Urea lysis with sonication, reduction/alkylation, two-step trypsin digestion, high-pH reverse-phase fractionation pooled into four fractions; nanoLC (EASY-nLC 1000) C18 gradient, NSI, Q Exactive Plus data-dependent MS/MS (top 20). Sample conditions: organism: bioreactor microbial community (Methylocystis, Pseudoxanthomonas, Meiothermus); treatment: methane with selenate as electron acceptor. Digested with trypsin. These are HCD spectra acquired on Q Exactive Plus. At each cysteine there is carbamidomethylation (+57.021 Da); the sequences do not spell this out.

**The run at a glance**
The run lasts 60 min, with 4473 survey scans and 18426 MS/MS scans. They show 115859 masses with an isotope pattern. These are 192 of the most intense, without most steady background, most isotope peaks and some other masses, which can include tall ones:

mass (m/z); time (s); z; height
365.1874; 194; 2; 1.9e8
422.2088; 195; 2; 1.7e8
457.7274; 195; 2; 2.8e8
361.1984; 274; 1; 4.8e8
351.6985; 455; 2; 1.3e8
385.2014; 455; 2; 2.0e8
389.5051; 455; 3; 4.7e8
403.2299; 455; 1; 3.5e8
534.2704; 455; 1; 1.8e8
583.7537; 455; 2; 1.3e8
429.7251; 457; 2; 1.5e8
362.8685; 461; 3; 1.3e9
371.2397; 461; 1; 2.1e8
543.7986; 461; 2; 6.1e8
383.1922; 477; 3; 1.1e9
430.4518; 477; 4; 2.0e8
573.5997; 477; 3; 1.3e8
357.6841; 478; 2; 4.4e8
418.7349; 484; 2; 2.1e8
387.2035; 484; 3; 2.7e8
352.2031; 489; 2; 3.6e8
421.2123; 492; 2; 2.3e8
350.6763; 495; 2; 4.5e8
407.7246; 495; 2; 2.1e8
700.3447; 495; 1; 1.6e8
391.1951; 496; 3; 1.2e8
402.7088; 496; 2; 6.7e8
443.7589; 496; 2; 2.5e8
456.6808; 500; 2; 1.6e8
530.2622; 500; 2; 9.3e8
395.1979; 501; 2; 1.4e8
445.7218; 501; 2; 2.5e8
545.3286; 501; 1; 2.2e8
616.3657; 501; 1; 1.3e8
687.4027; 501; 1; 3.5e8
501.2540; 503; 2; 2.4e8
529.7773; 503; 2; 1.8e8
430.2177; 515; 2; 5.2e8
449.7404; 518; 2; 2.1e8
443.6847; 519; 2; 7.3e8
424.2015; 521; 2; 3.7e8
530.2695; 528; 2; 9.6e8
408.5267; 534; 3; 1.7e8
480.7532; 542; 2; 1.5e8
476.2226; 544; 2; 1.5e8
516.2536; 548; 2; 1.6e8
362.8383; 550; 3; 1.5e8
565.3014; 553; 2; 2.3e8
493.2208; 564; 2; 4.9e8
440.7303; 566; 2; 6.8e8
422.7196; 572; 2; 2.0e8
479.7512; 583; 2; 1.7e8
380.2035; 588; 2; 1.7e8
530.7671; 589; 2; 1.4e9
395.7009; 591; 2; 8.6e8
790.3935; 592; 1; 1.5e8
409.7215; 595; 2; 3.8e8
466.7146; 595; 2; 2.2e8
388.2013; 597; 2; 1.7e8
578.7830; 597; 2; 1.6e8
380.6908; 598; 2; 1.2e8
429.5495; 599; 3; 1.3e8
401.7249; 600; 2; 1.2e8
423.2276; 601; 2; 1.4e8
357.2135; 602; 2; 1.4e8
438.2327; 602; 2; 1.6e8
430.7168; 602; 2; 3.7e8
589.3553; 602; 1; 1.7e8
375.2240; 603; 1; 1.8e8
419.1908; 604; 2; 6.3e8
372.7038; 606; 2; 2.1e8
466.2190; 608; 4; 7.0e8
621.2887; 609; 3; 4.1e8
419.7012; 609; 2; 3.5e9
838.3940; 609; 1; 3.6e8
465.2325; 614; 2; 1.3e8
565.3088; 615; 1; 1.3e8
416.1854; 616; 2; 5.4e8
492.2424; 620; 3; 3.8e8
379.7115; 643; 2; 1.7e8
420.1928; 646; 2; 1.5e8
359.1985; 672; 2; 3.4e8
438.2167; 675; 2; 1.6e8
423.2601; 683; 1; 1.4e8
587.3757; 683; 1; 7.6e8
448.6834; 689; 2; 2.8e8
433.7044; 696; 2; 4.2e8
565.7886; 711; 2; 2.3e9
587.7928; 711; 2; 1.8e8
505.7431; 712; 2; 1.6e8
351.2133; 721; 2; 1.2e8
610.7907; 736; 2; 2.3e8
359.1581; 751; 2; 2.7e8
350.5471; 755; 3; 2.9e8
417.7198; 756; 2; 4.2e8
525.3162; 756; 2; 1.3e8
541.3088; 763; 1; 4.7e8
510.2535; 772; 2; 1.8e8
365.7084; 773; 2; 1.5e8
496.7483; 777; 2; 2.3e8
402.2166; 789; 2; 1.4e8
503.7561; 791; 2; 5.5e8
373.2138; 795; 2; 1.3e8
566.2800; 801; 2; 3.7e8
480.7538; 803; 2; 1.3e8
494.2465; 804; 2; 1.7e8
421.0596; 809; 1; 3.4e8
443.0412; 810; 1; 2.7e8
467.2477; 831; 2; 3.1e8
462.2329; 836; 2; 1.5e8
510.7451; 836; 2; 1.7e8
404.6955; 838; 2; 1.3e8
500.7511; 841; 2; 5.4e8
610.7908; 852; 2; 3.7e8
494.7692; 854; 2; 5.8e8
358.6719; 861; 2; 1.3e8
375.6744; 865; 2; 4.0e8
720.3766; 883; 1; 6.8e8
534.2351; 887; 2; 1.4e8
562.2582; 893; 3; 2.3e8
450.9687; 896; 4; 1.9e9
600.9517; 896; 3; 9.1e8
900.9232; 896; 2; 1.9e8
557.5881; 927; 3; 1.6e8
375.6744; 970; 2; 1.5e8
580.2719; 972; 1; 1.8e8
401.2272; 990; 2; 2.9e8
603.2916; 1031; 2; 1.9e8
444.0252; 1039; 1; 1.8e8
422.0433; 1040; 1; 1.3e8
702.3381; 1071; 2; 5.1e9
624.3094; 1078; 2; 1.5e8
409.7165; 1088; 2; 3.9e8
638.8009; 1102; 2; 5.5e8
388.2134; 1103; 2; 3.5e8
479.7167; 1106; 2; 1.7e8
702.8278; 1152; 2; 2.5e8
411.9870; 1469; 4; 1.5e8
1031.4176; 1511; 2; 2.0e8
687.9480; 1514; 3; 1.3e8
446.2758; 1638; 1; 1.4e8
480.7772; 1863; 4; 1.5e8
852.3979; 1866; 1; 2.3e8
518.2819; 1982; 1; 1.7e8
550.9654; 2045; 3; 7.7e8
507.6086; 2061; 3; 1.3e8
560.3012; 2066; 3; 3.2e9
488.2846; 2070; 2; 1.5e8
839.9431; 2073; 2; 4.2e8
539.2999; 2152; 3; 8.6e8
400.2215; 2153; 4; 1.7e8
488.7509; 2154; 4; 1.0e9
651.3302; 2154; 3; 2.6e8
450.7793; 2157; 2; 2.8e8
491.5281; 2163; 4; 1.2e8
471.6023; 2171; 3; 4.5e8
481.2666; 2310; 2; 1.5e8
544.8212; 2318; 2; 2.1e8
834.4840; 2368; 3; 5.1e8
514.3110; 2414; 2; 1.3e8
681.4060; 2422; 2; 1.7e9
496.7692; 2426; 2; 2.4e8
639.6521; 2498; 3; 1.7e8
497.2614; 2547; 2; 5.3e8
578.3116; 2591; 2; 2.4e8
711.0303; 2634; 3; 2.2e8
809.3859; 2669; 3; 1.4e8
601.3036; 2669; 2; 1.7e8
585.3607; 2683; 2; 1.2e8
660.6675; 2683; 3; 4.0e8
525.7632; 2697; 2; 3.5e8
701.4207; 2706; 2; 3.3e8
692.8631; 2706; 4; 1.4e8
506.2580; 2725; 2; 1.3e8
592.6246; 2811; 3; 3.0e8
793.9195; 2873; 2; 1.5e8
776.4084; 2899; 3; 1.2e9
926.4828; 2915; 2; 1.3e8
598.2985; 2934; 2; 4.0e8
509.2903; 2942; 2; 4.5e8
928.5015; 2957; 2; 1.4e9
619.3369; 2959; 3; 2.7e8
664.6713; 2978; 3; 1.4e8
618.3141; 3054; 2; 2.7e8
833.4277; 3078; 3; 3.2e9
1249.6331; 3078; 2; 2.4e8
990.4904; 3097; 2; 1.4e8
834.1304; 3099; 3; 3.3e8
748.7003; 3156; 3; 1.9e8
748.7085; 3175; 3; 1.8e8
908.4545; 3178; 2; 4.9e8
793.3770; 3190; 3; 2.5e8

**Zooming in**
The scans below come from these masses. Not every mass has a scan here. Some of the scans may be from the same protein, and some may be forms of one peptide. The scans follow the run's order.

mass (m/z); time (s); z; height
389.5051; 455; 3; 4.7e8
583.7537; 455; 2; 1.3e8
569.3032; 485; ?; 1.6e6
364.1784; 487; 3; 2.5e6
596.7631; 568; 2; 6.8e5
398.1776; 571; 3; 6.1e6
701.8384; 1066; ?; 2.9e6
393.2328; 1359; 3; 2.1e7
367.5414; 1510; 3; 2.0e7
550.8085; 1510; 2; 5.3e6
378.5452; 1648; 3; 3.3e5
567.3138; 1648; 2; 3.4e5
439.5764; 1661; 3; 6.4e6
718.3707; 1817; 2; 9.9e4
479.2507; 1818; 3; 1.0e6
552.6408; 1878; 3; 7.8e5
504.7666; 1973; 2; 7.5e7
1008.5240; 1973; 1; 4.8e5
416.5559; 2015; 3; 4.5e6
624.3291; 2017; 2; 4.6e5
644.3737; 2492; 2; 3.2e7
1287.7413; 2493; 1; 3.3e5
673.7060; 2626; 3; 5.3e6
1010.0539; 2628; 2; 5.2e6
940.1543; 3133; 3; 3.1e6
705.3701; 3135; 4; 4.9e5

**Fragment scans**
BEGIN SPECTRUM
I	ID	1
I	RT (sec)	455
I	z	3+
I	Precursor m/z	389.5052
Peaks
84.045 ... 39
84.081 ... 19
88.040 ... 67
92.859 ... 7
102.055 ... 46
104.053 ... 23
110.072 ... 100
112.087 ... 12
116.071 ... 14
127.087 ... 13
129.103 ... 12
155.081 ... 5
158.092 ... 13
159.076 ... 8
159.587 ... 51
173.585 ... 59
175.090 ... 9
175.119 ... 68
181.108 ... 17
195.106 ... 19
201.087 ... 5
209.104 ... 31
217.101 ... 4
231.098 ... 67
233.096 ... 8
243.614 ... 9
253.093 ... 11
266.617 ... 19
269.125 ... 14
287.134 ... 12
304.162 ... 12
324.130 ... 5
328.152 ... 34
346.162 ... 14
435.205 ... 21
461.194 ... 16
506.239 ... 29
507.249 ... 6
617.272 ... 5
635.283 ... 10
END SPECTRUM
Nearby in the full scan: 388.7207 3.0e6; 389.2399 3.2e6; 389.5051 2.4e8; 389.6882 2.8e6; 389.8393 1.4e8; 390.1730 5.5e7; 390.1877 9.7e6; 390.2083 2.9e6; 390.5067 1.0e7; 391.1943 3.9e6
Candidate: HAHDAEAMER, confident, 99%
From: Copper chaperone PCu(A)C (LMG27198_18910, A0A9W6GU33, Methylocystis echinoides)
Assigned peaks:
175.119,y1
304.162,y2
435.205,y3
506.239,y4
635.283,y5
209.104,b2
346.162,b3
173.585,b3²⁺
461.194,b4
231.098,b4²⁺
266.617,b5²⁺
158.092,y1-NH3
287.134,y2-NH3
617.272,y5-H2O
328.152,b3-H2O
181.108,a2
201.087,internal AE
253.093,internal HD
324.130,internal AHD
84.045,imm E-H2O
88.040,imm D
102.055,imm E
104.053,imm M
110.072,imm H
112.087,imm R-NH3

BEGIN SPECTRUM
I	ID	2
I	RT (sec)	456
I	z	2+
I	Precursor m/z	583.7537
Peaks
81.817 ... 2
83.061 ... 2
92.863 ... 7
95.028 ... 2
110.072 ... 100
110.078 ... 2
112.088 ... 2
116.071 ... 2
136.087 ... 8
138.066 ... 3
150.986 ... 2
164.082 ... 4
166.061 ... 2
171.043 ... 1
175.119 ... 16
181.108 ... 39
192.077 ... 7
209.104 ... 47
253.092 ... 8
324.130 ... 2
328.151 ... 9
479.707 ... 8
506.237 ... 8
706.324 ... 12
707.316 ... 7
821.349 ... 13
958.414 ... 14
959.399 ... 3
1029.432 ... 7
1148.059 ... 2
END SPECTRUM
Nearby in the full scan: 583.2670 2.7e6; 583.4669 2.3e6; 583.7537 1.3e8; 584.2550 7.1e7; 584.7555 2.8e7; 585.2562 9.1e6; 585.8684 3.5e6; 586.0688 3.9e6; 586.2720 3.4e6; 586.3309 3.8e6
The same neutral mass as scan 1, in a different charge state and at about the same time. Shared peaks include scan 1's b2, y1 and y4.
Candidate: HAHDAEAMER, confident, 99%
From: Copper chaperone PCu(A)C (LMG27198_18910, A0A9W6GU33, Methylocystis echinoides)
Assigned peaks:
175.119,y1
506.237,y4
706.324,y6
821.349,y7
958.414,y8
479.707,y8²⁺
1029.432,y9
209.104,b2
328.151,b3-H2O
181.108,a2
253.092,internal HD
324.130,internal AHD
110.072,imm H
112.088,imm R-NH3

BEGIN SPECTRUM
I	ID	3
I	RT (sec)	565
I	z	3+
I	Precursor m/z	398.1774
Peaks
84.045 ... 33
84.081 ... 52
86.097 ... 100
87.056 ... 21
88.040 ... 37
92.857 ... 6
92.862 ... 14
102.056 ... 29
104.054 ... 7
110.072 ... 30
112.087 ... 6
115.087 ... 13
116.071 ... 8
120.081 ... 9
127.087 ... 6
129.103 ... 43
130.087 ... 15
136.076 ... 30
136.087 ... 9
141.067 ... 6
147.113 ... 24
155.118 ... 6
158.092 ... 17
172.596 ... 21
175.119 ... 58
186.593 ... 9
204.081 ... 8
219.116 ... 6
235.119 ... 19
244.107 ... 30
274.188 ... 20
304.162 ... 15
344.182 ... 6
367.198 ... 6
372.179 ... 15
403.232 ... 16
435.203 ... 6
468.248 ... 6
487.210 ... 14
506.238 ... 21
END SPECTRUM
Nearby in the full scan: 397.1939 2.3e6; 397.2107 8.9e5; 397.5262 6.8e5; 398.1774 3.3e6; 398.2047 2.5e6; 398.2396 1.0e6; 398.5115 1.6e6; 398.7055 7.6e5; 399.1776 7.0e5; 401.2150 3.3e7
Relative to scan 1, the neutral mass is about 26.02 Da heavier. Shared peaks include that scan's y1, y2, y3 and y4. Shifted by that mass, divided by the ion's charge: that scan's b2 to 235.119, b3 to 372.179, b3²⁺ to 186.593, b4 to 487.210, b4²⁺ to 244.107.
Candidate: (+26.02)-HAHDAEAMER, probable, 85%; else something unlisted, unlikely, 15%
From: Copper chaperone PCu(A)C (LMG27198_18910, A0A9W6GU33, Methylocystis echinoides)
Assigned peaks:
175.119,y1
304.162,y2
435.203,y3
506.238,y4
235.119,b2
372.179,b3
186.593,b3²⁺
487.210,b4
244.107,b4²⁺
158.092,y1-NH3
136.087,a1
344.182,a3
84.045,imm E-H2O
88.040,imm D
102.056,imm E
104.054,imm M
110.072,imm H
112.087,imm R-NH3

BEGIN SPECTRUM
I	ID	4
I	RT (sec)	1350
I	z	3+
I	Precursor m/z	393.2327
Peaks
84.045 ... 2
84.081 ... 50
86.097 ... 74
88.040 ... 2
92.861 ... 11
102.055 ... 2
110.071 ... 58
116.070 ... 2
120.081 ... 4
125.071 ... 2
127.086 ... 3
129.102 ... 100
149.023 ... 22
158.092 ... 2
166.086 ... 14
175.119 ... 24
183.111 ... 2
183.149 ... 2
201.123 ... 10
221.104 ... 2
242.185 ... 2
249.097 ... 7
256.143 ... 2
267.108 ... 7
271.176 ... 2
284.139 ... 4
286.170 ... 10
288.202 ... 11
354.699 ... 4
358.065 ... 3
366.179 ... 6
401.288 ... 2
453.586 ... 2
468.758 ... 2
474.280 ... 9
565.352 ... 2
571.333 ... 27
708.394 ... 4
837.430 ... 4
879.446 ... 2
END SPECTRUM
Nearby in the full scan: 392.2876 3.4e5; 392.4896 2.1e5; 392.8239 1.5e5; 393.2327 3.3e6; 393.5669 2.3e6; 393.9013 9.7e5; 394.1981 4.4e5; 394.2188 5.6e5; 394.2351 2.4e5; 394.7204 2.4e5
Candidate: IKVEHPWIR, possible, 60%; else LKVEHPWLR, possible, 40%
Mass alone cannot separate the I and L versions.
From: Copper chaperone PCu(A)C (LMG27198_18910, A0A9W6GU33, Methylocystis echinoides)
Assigned peaks, taking the likeliest candidate:
175.119,y1
288.202,y2
474.280,y3
571.333,y4
286.170,y4²⁺
708.394,y5
354.699,y5²⁺
837.430,y6
468.758,y7²⁺
242.185,b2
158.092,y1-NH3
271.176,y2-NH3
249.097,internal EH-H2O
256.143,internal PW-CO
267.108,internal EH
284.139,internal PW
84.045,imm E-H2O
84.081,imm K-NH3
86.097,imm L/I
102.055,imm E
110.071,imm H

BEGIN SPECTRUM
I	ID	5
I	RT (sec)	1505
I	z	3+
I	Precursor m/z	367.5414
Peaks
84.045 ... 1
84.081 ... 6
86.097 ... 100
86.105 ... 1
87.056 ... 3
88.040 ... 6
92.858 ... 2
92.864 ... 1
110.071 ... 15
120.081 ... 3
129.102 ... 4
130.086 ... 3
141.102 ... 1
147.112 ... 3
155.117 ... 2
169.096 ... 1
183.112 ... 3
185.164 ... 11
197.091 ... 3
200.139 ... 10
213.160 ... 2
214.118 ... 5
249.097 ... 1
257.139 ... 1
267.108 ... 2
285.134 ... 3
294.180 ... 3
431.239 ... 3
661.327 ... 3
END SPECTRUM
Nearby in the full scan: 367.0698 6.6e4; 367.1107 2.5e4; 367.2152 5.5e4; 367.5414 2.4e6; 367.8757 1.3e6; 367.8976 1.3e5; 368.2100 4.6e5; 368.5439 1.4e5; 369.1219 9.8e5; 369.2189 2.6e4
Candidate: IVNLTEHFK, confident, 98%
From: Small ribosomal subunit protein uS15 (rpsO, A0A9W6GT71, Methylocystis echinoides)
Assigned peaks:
147.112,y1
294.180,y2
431.239,y3
661.327,y5
213.160,b2
129.102,y1-H2O
130.086,y1-NH3
185.164,a2
214.118,internal VN
249.097,internal EH-H2O
257.139,internal HF-CO
267.108,internal EH
285.134,internal HF
84.045,imm E-H2O
84.081,imm K-NH3
86.097,imm L/I
87.056,imm N
110.071,imm H
120.081,imm F

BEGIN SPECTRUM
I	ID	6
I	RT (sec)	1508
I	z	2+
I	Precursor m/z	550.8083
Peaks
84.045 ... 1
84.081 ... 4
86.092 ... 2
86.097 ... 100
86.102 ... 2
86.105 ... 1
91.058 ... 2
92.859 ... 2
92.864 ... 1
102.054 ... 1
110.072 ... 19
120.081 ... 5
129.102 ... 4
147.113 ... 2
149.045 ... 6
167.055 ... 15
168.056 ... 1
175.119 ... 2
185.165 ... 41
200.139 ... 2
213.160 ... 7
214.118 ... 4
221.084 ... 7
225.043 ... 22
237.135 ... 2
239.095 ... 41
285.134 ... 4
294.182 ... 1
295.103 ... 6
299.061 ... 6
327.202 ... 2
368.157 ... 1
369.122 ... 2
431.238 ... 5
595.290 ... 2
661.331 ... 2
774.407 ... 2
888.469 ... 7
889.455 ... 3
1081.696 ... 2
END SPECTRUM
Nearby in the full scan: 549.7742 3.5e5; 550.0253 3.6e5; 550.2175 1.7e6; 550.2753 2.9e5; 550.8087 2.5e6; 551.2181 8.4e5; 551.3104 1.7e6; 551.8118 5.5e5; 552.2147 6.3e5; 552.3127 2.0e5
The same neutral mass as scan 5, at another charge and at about the same time. Shared peaks include scan 5's b2, y1, y2, y3 and y5.
Candidate: IVNLTEHFK, confident, 98%
From: Small ribosomal subunit protein uS15 (rpsO, A0A9W6GT71, Methylocystis echinoides)
Assigned peaks:
147.113,y1
294.182,y2
431.238,y3
661.331,y5
774.407,y6
888.469,y7
213.160,b2
327.202,b3
129.102,y1-H2O
185.165,a2
214.118,internal VN
285.134,internal HF
368.157,internal TEH
84.045,imm E-H2O
84.081,imm K-NH3
86.097,imm L/I
102.054,imm E
110.072,imm H
120.081,imm F

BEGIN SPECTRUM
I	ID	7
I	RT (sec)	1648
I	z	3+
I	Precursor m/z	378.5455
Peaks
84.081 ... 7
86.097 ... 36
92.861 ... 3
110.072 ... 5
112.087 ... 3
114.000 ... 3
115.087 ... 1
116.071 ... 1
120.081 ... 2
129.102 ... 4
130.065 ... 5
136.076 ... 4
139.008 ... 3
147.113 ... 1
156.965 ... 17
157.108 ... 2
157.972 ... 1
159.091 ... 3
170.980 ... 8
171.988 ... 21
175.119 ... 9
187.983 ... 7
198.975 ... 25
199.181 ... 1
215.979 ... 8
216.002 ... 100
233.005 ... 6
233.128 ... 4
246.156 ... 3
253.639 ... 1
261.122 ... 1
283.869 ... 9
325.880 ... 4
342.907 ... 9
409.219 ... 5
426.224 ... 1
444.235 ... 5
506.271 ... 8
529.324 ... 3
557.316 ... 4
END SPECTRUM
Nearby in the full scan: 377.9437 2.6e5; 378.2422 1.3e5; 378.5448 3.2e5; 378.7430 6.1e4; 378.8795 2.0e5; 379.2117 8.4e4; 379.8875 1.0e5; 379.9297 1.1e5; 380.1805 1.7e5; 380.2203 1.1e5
Candidate: RWTIAPYAR, confident, 99%
From: Tetratricopeptide repeat protein (LMG27198_17840, A0A9W6GTI1, Methylocystis echinoides)
Assigned peaks:
175.119,y1
246.156,y2
409.219,y3
506.271,y4
253.639,y4²⁺
444.235,b3
557.316,b4
157.108,y1-H2O
426.224,b3-H2O
529.324,a4
86.097,imm L/I
112.087,imm R-NH3
136.076,imm Y
159.091,imm W

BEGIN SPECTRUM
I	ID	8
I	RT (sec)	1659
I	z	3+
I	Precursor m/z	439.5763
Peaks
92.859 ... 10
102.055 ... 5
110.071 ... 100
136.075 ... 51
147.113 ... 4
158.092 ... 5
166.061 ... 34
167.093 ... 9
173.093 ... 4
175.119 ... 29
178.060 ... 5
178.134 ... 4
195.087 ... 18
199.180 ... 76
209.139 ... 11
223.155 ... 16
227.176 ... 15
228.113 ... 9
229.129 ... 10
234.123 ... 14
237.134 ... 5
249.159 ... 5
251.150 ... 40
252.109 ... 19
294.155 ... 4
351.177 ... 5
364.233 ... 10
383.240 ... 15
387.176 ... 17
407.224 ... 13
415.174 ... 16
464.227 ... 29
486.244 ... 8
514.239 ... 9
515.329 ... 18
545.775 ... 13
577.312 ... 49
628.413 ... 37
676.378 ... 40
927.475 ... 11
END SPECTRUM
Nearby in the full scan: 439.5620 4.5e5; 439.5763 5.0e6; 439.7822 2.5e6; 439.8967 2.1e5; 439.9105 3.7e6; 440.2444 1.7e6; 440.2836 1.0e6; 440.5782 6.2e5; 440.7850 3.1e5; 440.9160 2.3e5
Candidate: IIYGGHVISMAR, confident, 99%
From: Mesaconyl-CoA hydratase (LMG27198_19960, A0A9W6GU99, Methylocystis echinoides)
Assigned peaks:
175.119,y1
464.227,y4
577.312,y5
676.378,y6
407.224,y7²⁺
927.475,y9
545.775,y10²⁺
227.176,b2
158.092,y1-NH3
229.129,y2-NH3
199.180,a2
167.093,internal GH-CO
195.087,internal GH
209.139,internal HV-CO
237.134,internal HV
252.109,internal GGH
294.155,internal GHV
351.177,internal GGHV
415.174,internal YGGH
110.071,imm H
136.075,imm Y

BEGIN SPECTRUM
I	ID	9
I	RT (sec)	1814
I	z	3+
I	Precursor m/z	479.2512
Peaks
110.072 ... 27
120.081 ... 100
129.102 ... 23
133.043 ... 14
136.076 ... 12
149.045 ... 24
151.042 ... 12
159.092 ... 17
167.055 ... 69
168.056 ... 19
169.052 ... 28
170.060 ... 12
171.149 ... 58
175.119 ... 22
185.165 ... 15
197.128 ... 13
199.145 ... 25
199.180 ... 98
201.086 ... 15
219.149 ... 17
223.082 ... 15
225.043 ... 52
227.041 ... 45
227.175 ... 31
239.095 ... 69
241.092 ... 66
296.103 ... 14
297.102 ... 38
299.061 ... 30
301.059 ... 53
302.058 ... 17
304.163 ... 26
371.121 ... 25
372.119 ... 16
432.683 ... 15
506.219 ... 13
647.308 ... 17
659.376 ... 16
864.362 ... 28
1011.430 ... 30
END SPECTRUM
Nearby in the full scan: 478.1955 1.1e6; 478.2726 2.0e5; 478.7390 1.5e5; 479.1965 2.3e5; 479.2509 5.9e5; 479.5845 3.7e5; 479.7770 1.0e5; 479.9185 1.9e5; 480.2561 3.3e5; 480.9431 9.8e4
Candidate: LIVVFGCGGDRDK, probable, 90%
From: UDP-N-acetylmuramoyl-L-alanyl-D-glutamate--2,6-diaminopimelate ligase (murE, A0A9W6LT45, Methylocystis echinoides)
Assigned peaks:
647.308,y6
864.362,y8
432.683,y8²⁺
1011.430,y9
506.219,y9²⁺
227.175,b2
129.102,y1-H2O
199.180,a2
304.163,internal VFG
120.081,imm F
133.043,imm C(cam)

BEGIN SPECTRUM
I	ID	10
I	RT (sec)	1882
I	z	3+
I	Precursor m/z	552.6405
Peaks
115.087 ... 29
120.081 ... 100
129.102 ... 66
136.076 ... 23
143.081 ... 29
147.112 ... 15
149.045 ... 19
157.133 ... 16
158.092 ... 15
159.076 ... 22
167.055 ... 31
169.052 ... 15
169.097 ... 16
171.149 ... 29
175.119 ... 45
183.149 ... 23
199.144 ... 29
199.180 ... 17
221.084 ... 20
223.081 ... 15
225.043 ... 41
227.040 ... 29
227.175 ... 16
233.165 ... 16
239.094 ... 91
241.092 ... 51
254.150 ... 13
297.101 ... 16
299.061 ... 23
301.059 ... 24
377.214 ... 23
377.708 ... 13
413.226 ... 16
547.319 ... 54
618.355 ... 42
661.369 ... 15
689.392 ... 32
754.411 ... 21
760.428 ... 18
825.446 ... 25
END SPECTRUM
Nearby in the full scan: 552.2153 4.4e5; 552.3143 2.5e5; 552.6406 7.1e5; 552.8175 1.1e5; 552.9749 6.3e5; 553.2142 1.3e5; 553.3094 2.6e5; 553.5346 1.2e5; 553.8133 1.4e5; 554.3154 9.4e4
Candidate: ASGKPLAEAAAGAGVQTR with an M+1 precursor, unlikely, 25%; else PMRRVTAPLAQMGAR with an M+1 precursor, unlikely, 5%; else something unlisted, likely, 70%
More than one peptide fits the precursor and some of the fragments.
From: Parvulin-like PPIase (LMG27198_21340, A0A9W6LS57, Methylocystis echinoides), if the peptide is right
Assigned peaks, taking the likeliest candidate:
175.119,y1
159.076,b2
754.411,b8
377.708,b8²⁺
825.446,b9
413.226,b9²⁺
158.092,y1-NH3

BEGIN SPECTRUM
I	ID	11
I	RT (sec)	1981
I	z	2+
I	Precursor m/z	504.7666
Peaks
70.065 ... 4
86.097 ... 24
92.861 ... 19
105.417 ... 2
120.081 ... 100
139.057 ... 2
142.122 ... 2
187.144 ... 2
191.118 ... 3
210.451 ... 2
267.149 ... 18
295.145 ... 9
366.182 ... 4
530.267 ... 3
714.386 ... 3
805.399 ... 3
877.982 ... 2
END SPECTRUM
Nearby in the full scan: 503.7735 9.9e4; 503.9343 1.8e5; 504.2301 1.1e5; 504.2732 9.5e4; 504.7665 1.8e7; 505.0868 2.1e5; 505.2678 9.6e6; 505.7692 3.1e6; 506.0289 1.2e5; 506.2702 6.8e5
Candidate: FFALGSGPGR, probable, 90%
From: Methenyltetrahydromethanopterin cyclohydrolase (mch, A0ABX6EIA6, Methylocystis rosea)
Assigned peaks:
530.267,y6
714.386,y8
295.145,b2
366.182,b3
267.149,a2
70.065,imm P
86.097,imm L/I
120.081,imm F

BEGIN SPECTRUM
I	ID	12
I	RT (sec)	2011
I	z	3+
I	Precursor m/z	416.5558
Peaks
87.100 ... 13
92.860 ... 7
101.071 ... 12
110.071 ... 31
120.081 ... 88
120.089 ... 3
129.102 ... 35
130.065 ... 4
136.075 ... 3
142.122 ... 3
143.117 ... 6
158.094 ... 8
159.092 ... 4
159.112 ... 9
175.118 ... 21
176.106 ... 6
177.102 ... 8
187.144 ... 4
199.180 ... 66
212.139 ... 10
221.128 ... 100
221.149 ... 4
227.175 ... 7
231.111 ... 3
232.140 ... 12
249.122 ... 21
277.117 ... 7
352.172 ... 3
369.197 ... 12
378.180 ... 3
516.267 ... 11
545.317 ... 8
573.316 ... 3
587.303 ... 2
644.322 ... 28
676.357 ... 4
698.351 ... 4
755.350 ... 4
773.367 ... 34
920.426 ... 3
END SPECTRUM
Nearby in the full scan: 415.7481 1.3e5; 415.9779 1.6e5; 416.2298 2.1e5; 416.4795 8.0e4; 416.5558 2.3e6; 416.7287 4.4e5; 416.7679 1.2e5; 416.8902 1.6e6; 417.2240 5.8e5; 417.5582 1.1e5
Candidate: LITFEGAFHGR, confident, 99%
From: Acetylornithine aminotransferase (argD, A0A9W6GR56, Methylocystis echinoides)
Assigned peaks:
175.118,y1
232.140,y2
369.197,y3
516.267,y4
587.303,y5
644.322,y6
773.367,y7
920.426,y8
227.175,b2
158.094,y1-NH3
352.172,y3-NH3
755.350,y7-H2O
378.180,y7-H2O²⁺
199.180,a2
221.128,internal TF-CO
231.111,internal TF-H2O
249.122,internal TF
277.117,internal FE
110.071,imm H
120.081,imm F

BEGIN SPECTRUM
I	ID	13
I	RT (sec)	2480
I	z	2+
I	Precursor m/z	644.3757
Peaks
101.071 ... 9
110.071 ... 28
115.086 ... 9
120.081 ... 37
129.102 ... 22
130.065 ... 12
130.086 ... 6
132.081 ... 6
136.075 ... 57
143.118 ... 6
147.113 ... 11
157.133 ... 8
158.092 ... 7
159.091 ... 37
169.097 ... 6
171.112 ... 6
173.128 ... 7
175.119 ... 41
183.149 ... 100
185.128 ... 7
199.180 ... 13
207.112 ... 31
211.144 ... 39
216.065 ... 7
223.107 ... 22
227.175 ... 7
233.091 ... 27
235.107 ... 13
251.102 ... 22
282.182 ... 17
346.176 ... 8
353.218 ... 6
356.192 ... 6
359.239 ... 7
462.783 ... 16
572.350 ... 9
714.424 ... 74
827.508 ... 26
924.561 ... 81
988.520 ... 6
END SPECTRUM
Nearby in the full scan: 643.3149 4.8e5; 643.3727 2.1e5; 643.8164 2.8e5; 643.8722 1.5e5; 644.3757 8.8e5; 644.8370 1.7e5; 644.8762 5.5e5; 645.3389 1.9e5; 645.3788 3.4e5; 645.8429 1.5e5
Candidate: YSLPIAANVALR, confident, 99%
From: TonB-dependent receptor (EA661_06740, A0A4Q8LM54, Pseudoxanthomonas winnipegensis)
Assigned peaks:
175.119,y1
359.239,y3
572.350,y5
714.424,y7
827.508,y8
924.561,y9
462.783,y9²⁺
251.102,b2
158.092,y1-NH3
233.091,b2-H2O
346.176,b3-H2O
223.107,a2
143.118,internal VA-CO
157.133,internal IA-CO
171.112,internal VA
183.149,internal LP-CO
185.128,internal IA
211.144,internal LP
282.182,internal PIA
353.218,internal PIAA
356.192,internal AANV
136.075,imm Y

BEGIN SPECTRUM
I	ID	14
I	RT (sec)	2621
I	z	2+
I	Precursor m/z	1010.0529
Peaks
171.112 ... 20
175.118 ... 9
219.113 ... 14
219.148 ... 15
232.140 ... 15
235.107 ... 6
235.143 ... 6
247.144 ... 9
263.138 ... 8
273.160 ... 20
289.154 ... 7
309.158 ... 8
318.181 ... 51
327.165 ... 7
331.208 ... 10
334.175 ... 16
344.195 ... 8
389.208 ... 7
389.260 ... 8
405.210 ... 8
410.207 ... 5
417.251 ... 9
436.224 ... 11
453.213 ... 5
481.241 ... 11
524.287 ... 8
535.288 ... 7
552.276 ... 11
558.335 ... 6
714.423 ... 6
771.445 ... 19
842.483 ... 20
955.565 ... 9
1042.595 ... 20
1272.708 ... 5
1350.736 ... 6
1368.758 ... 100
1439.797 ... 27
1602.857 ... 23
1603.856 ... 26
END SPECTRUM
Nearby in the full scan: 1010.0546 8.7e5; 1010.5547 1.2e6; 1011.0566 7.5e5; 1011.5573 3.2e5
Candidate: VAFVYAPTQSLAGGVQVVGR, confident, 99%
From: a variant or close relative of Methenyltetrahydromethanopterin cyclohydrolase (mch, A0ABX6EIA6, Methylocystis rosea)
Assigned peaks:
175.118,y1
232.140,y2
331.208,y3
558.335,y5
714.423,y7
771.445,y8
842.483,y9
955.565,y10
1042.595,y11
1368.758,y14
1439.797,y15
1602.857,y16
171.112,b2
318.181,b3
417.251,b4
1350.736,y14-H2O
219.113,internal AF
219.148,internal FV-CO
235.107,internal YA
235.143,internal VY-CO
247.144,internal FV
263.138,internal VY
309.158,internal PTQ-H2O
327.165,internal PTQ
334.175,internal VYA
410.207,internal FVY
481.241,internal AFVY
1603.856,y16 iso1

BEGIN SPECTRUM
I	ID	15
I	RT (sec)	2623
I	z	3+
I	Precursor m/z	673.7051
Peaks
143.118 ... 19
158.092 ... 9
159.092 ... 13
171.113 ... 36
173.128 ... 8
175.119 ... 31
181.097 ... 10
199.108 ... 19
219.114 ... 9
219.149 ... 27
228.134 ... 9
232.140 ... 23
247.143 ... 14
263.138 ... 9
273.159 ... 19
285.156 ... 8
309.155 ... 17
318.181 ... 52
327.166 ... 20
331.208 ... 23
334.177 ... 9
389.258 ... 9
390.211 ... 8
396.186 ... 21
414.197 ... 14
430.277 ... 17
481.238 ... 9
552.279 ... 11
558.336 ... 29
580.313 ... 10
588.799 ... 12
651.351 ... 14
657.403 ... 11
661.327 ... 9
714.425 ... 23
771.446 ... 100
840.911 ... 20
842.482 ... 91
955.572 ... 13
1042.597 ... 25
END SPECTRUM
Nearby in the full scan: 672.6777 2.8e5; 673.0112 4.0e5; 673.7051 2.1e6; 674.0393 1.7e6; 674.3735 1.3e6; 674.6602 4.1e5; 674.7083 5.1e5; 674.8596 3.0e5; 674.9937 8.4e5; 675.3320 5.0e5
The same neutral mass as scan 14, in a different charge state and at about the same time. Shared peaks include scan 14's y2, y3, y5, y7, y8, y9, y10 and y11.
Candidate: VAFVYAPTQSLAGGVQVVGR, confident, 99%
From: a variant or close relative of Methenyltetrahydromethanopterin cyclohydrolase (mch, A0ABX6EIA6, Methylocystis rosea)
Assigned peaks:
175.119,y1
232.140,y2
331.208,y3
430.277,y4
558.336,y5
657.403,y6
714.425,y7
771.446,y8
842.482,y9
955.572,y10
1042.597,y11
171.113,b2
318.181,b3
580.313,b5
651.351,b6
158.092,y1-NH3
143.118,a2
181.097,internal PT-H2O
199.108,internal PT
219.114,internal AF
219.149,internal FV-CO
228.134,internal VQ
247.143,internal FV
263.138,internal VY
285.156,internal GVQ
309.155,internal PTQ-H2O
327.166,internal PTQ
334.177,internal VYA
414.197,internal PTQS

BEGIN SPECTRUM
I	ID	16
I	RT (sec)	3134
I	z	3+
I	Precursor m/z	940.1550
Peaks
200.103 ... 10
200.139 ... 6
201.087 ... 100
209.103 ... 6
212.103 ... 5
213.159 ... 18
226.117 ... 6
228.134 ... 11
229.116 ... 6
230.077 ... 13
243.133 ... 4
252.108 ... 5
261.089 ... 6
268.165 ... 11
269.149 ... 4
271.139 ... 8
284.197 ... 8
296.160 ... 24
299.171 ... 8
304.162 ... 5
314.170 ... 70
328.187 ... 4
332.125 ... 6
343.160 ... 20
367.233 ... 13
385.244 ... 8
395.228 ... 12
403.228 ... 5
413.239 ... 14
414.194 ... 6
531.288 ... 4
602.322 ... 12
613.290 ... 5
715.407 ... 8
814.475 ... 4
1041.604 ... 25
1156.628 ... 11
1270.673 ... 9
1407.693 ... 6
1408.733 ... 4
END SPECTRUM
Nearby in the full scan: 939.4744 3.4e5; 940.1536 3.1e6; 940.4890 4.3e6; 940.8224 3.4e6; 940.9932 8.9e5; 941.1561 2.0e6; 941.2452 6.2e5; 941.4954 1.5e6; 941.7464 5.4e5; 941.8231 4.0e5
Candidate: EALVLDNLAQAMAAHNN(+0.98)GGLVIAQVER, probable, 90%
From: Acyl CoA:acetate/3-ketoacid CoA transferase (LMG27198_00720, A0A9W6GQL1, Methylocystis echinoides)
Assigned peaks:
304.162,y2
403.228,y3
531.288,y4
602.322,y5
715.407,y6
814.475,y7
1041.604,y10
1156.628,y11
1270.673,y12
201.087,b2
314.170,b3
413.239,b4
296.160,b3-H2O
395.228,b4-H2O
385.244,a4
200.103,internal AQ
200.139,internal NL-CO
209.103,internal AH
213.159,internal LV
228.134,internal NL
229.116,internal LD
230.077,internal DN
252.108,internal HN
271.139,internal AQA
284.197,internal ALV
299.171,internal NLA
328.187,internal VLD
343.160,internal LDN
414.194,internal DNLA

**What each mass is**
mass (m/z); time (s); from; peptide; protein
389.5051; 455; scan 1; HAHDAEAMER; Copper chaperone PCu(A)C (A0A9W6GU33)
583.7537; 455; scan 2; HAHDAEAMER; Copper chaperone PCu(A)C (A0A9W6GU33)
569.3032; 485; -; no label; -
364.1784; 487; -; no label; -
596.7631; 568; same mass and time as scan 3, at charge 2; (+26.02)-HAHDAEAMER; Copper chaperone PCu(A)C (A0A9W6GU33)
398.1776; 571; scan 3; (+26.02)-HAHDAEAMER; Copper chaperone PCu(A)C (A0A9W6GU33)
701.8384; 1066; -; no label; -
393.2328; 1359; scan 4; IKVEHPWIR (I or L uncertain); Copper chaperone PCu(A)C (A0A9W6GU33)
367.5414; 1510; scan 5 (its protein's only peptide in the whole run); IVNLTEHFK; rpsO (rests on one peptide)
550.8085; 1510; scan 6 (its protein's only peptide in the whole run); IVNLTEHFK; rpsO (rests on one peptide)
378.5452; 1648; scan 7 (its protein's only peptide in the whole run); RWTIAPYAR; Tetratricopeptide repeat protein (A0A9W6GTI1) (rests on one peptide)
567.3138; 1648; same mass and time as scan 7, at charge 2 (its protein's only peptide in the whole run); RWTIAPYAR; Tetratricopeptide repeat protein (A0A9W6GTI1) (rests on one peptide)
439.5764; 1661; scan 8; IIYGGHVISMAR; Mesaconyl-CoA hydratase (A0A9W6GU99)
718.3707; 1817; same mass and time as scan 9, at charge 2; LIVVFGCGGDRDK; murE
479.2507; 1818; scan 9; LIVVFGCGGDRDK; murE
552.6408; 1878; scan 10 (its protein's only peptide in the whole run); ASGKPLAEAAAGAGVQTR with an M+1 precursor (only a guess); Parvulin-like PPIase (A0A9W6LS57), if the peptide is right (rests on one peptide)
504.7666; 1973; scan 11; FFALGSGPGR; mch
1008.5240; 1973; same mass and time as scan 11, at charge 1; FFALGSGPGR; mch
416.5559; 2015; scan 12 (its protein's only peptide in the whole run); LITFEGAFHGR; argD (rests on one peptide)
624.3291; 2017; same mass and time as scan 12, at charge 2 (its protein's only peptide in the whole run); LITFEGAFHGR; argD (rests on one peptide)
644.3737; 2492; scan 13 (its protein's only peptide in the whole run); YSLPIAANVALR; TonB-dependent receptor (A0A4Q8LM54) (rests on one peptide)
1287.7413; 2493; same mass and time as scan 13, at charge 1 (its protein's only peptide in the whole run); YSLPIAANVALR; TonB-dependent receptor (A0A4Q8LM54) (rests on one peptide)
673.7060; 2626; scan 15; VAFVYAPTQSLAGGVQVVGR; a variant or close relative of mch
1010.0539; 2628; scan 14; VAFVYAPTQSLAGGVQVVGR; a variant or close relative of mch
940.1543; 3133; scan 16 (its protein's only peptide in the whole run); EALVLDNLAQAMAAHNN(+0.98)GGLVIAQVER; Acyl CoA:acetate/3-ketoacid CoA transferase (A0A9W6GQL1) (rests on one peptide)
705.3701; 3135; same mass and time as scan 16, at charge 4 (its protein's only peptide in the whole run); EALVLDNLAQAMAAHNN(+0.98)GGLVIAQVER; Acyl CoA:acetate/3-ketoacid CoA transferase (A0A9W6GQL1) (rests on one peptide)

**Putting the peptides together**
- Scans 1, 2, 3 and 4: 2 peptides of Copper chaperone PCu(A)C (LMG27198_18910, A0A9W6GU33, Methylocystis echinoides). These scans cover residues 38-46 and 154-163 of its 202 residues.
- Scans 11, 14 and 15: 2 peptides of Methenyltetrahydromethanopterin cyclohydrolase (mch, A0ABX6EIA6, Methylocystis rosea) or of its close relatives.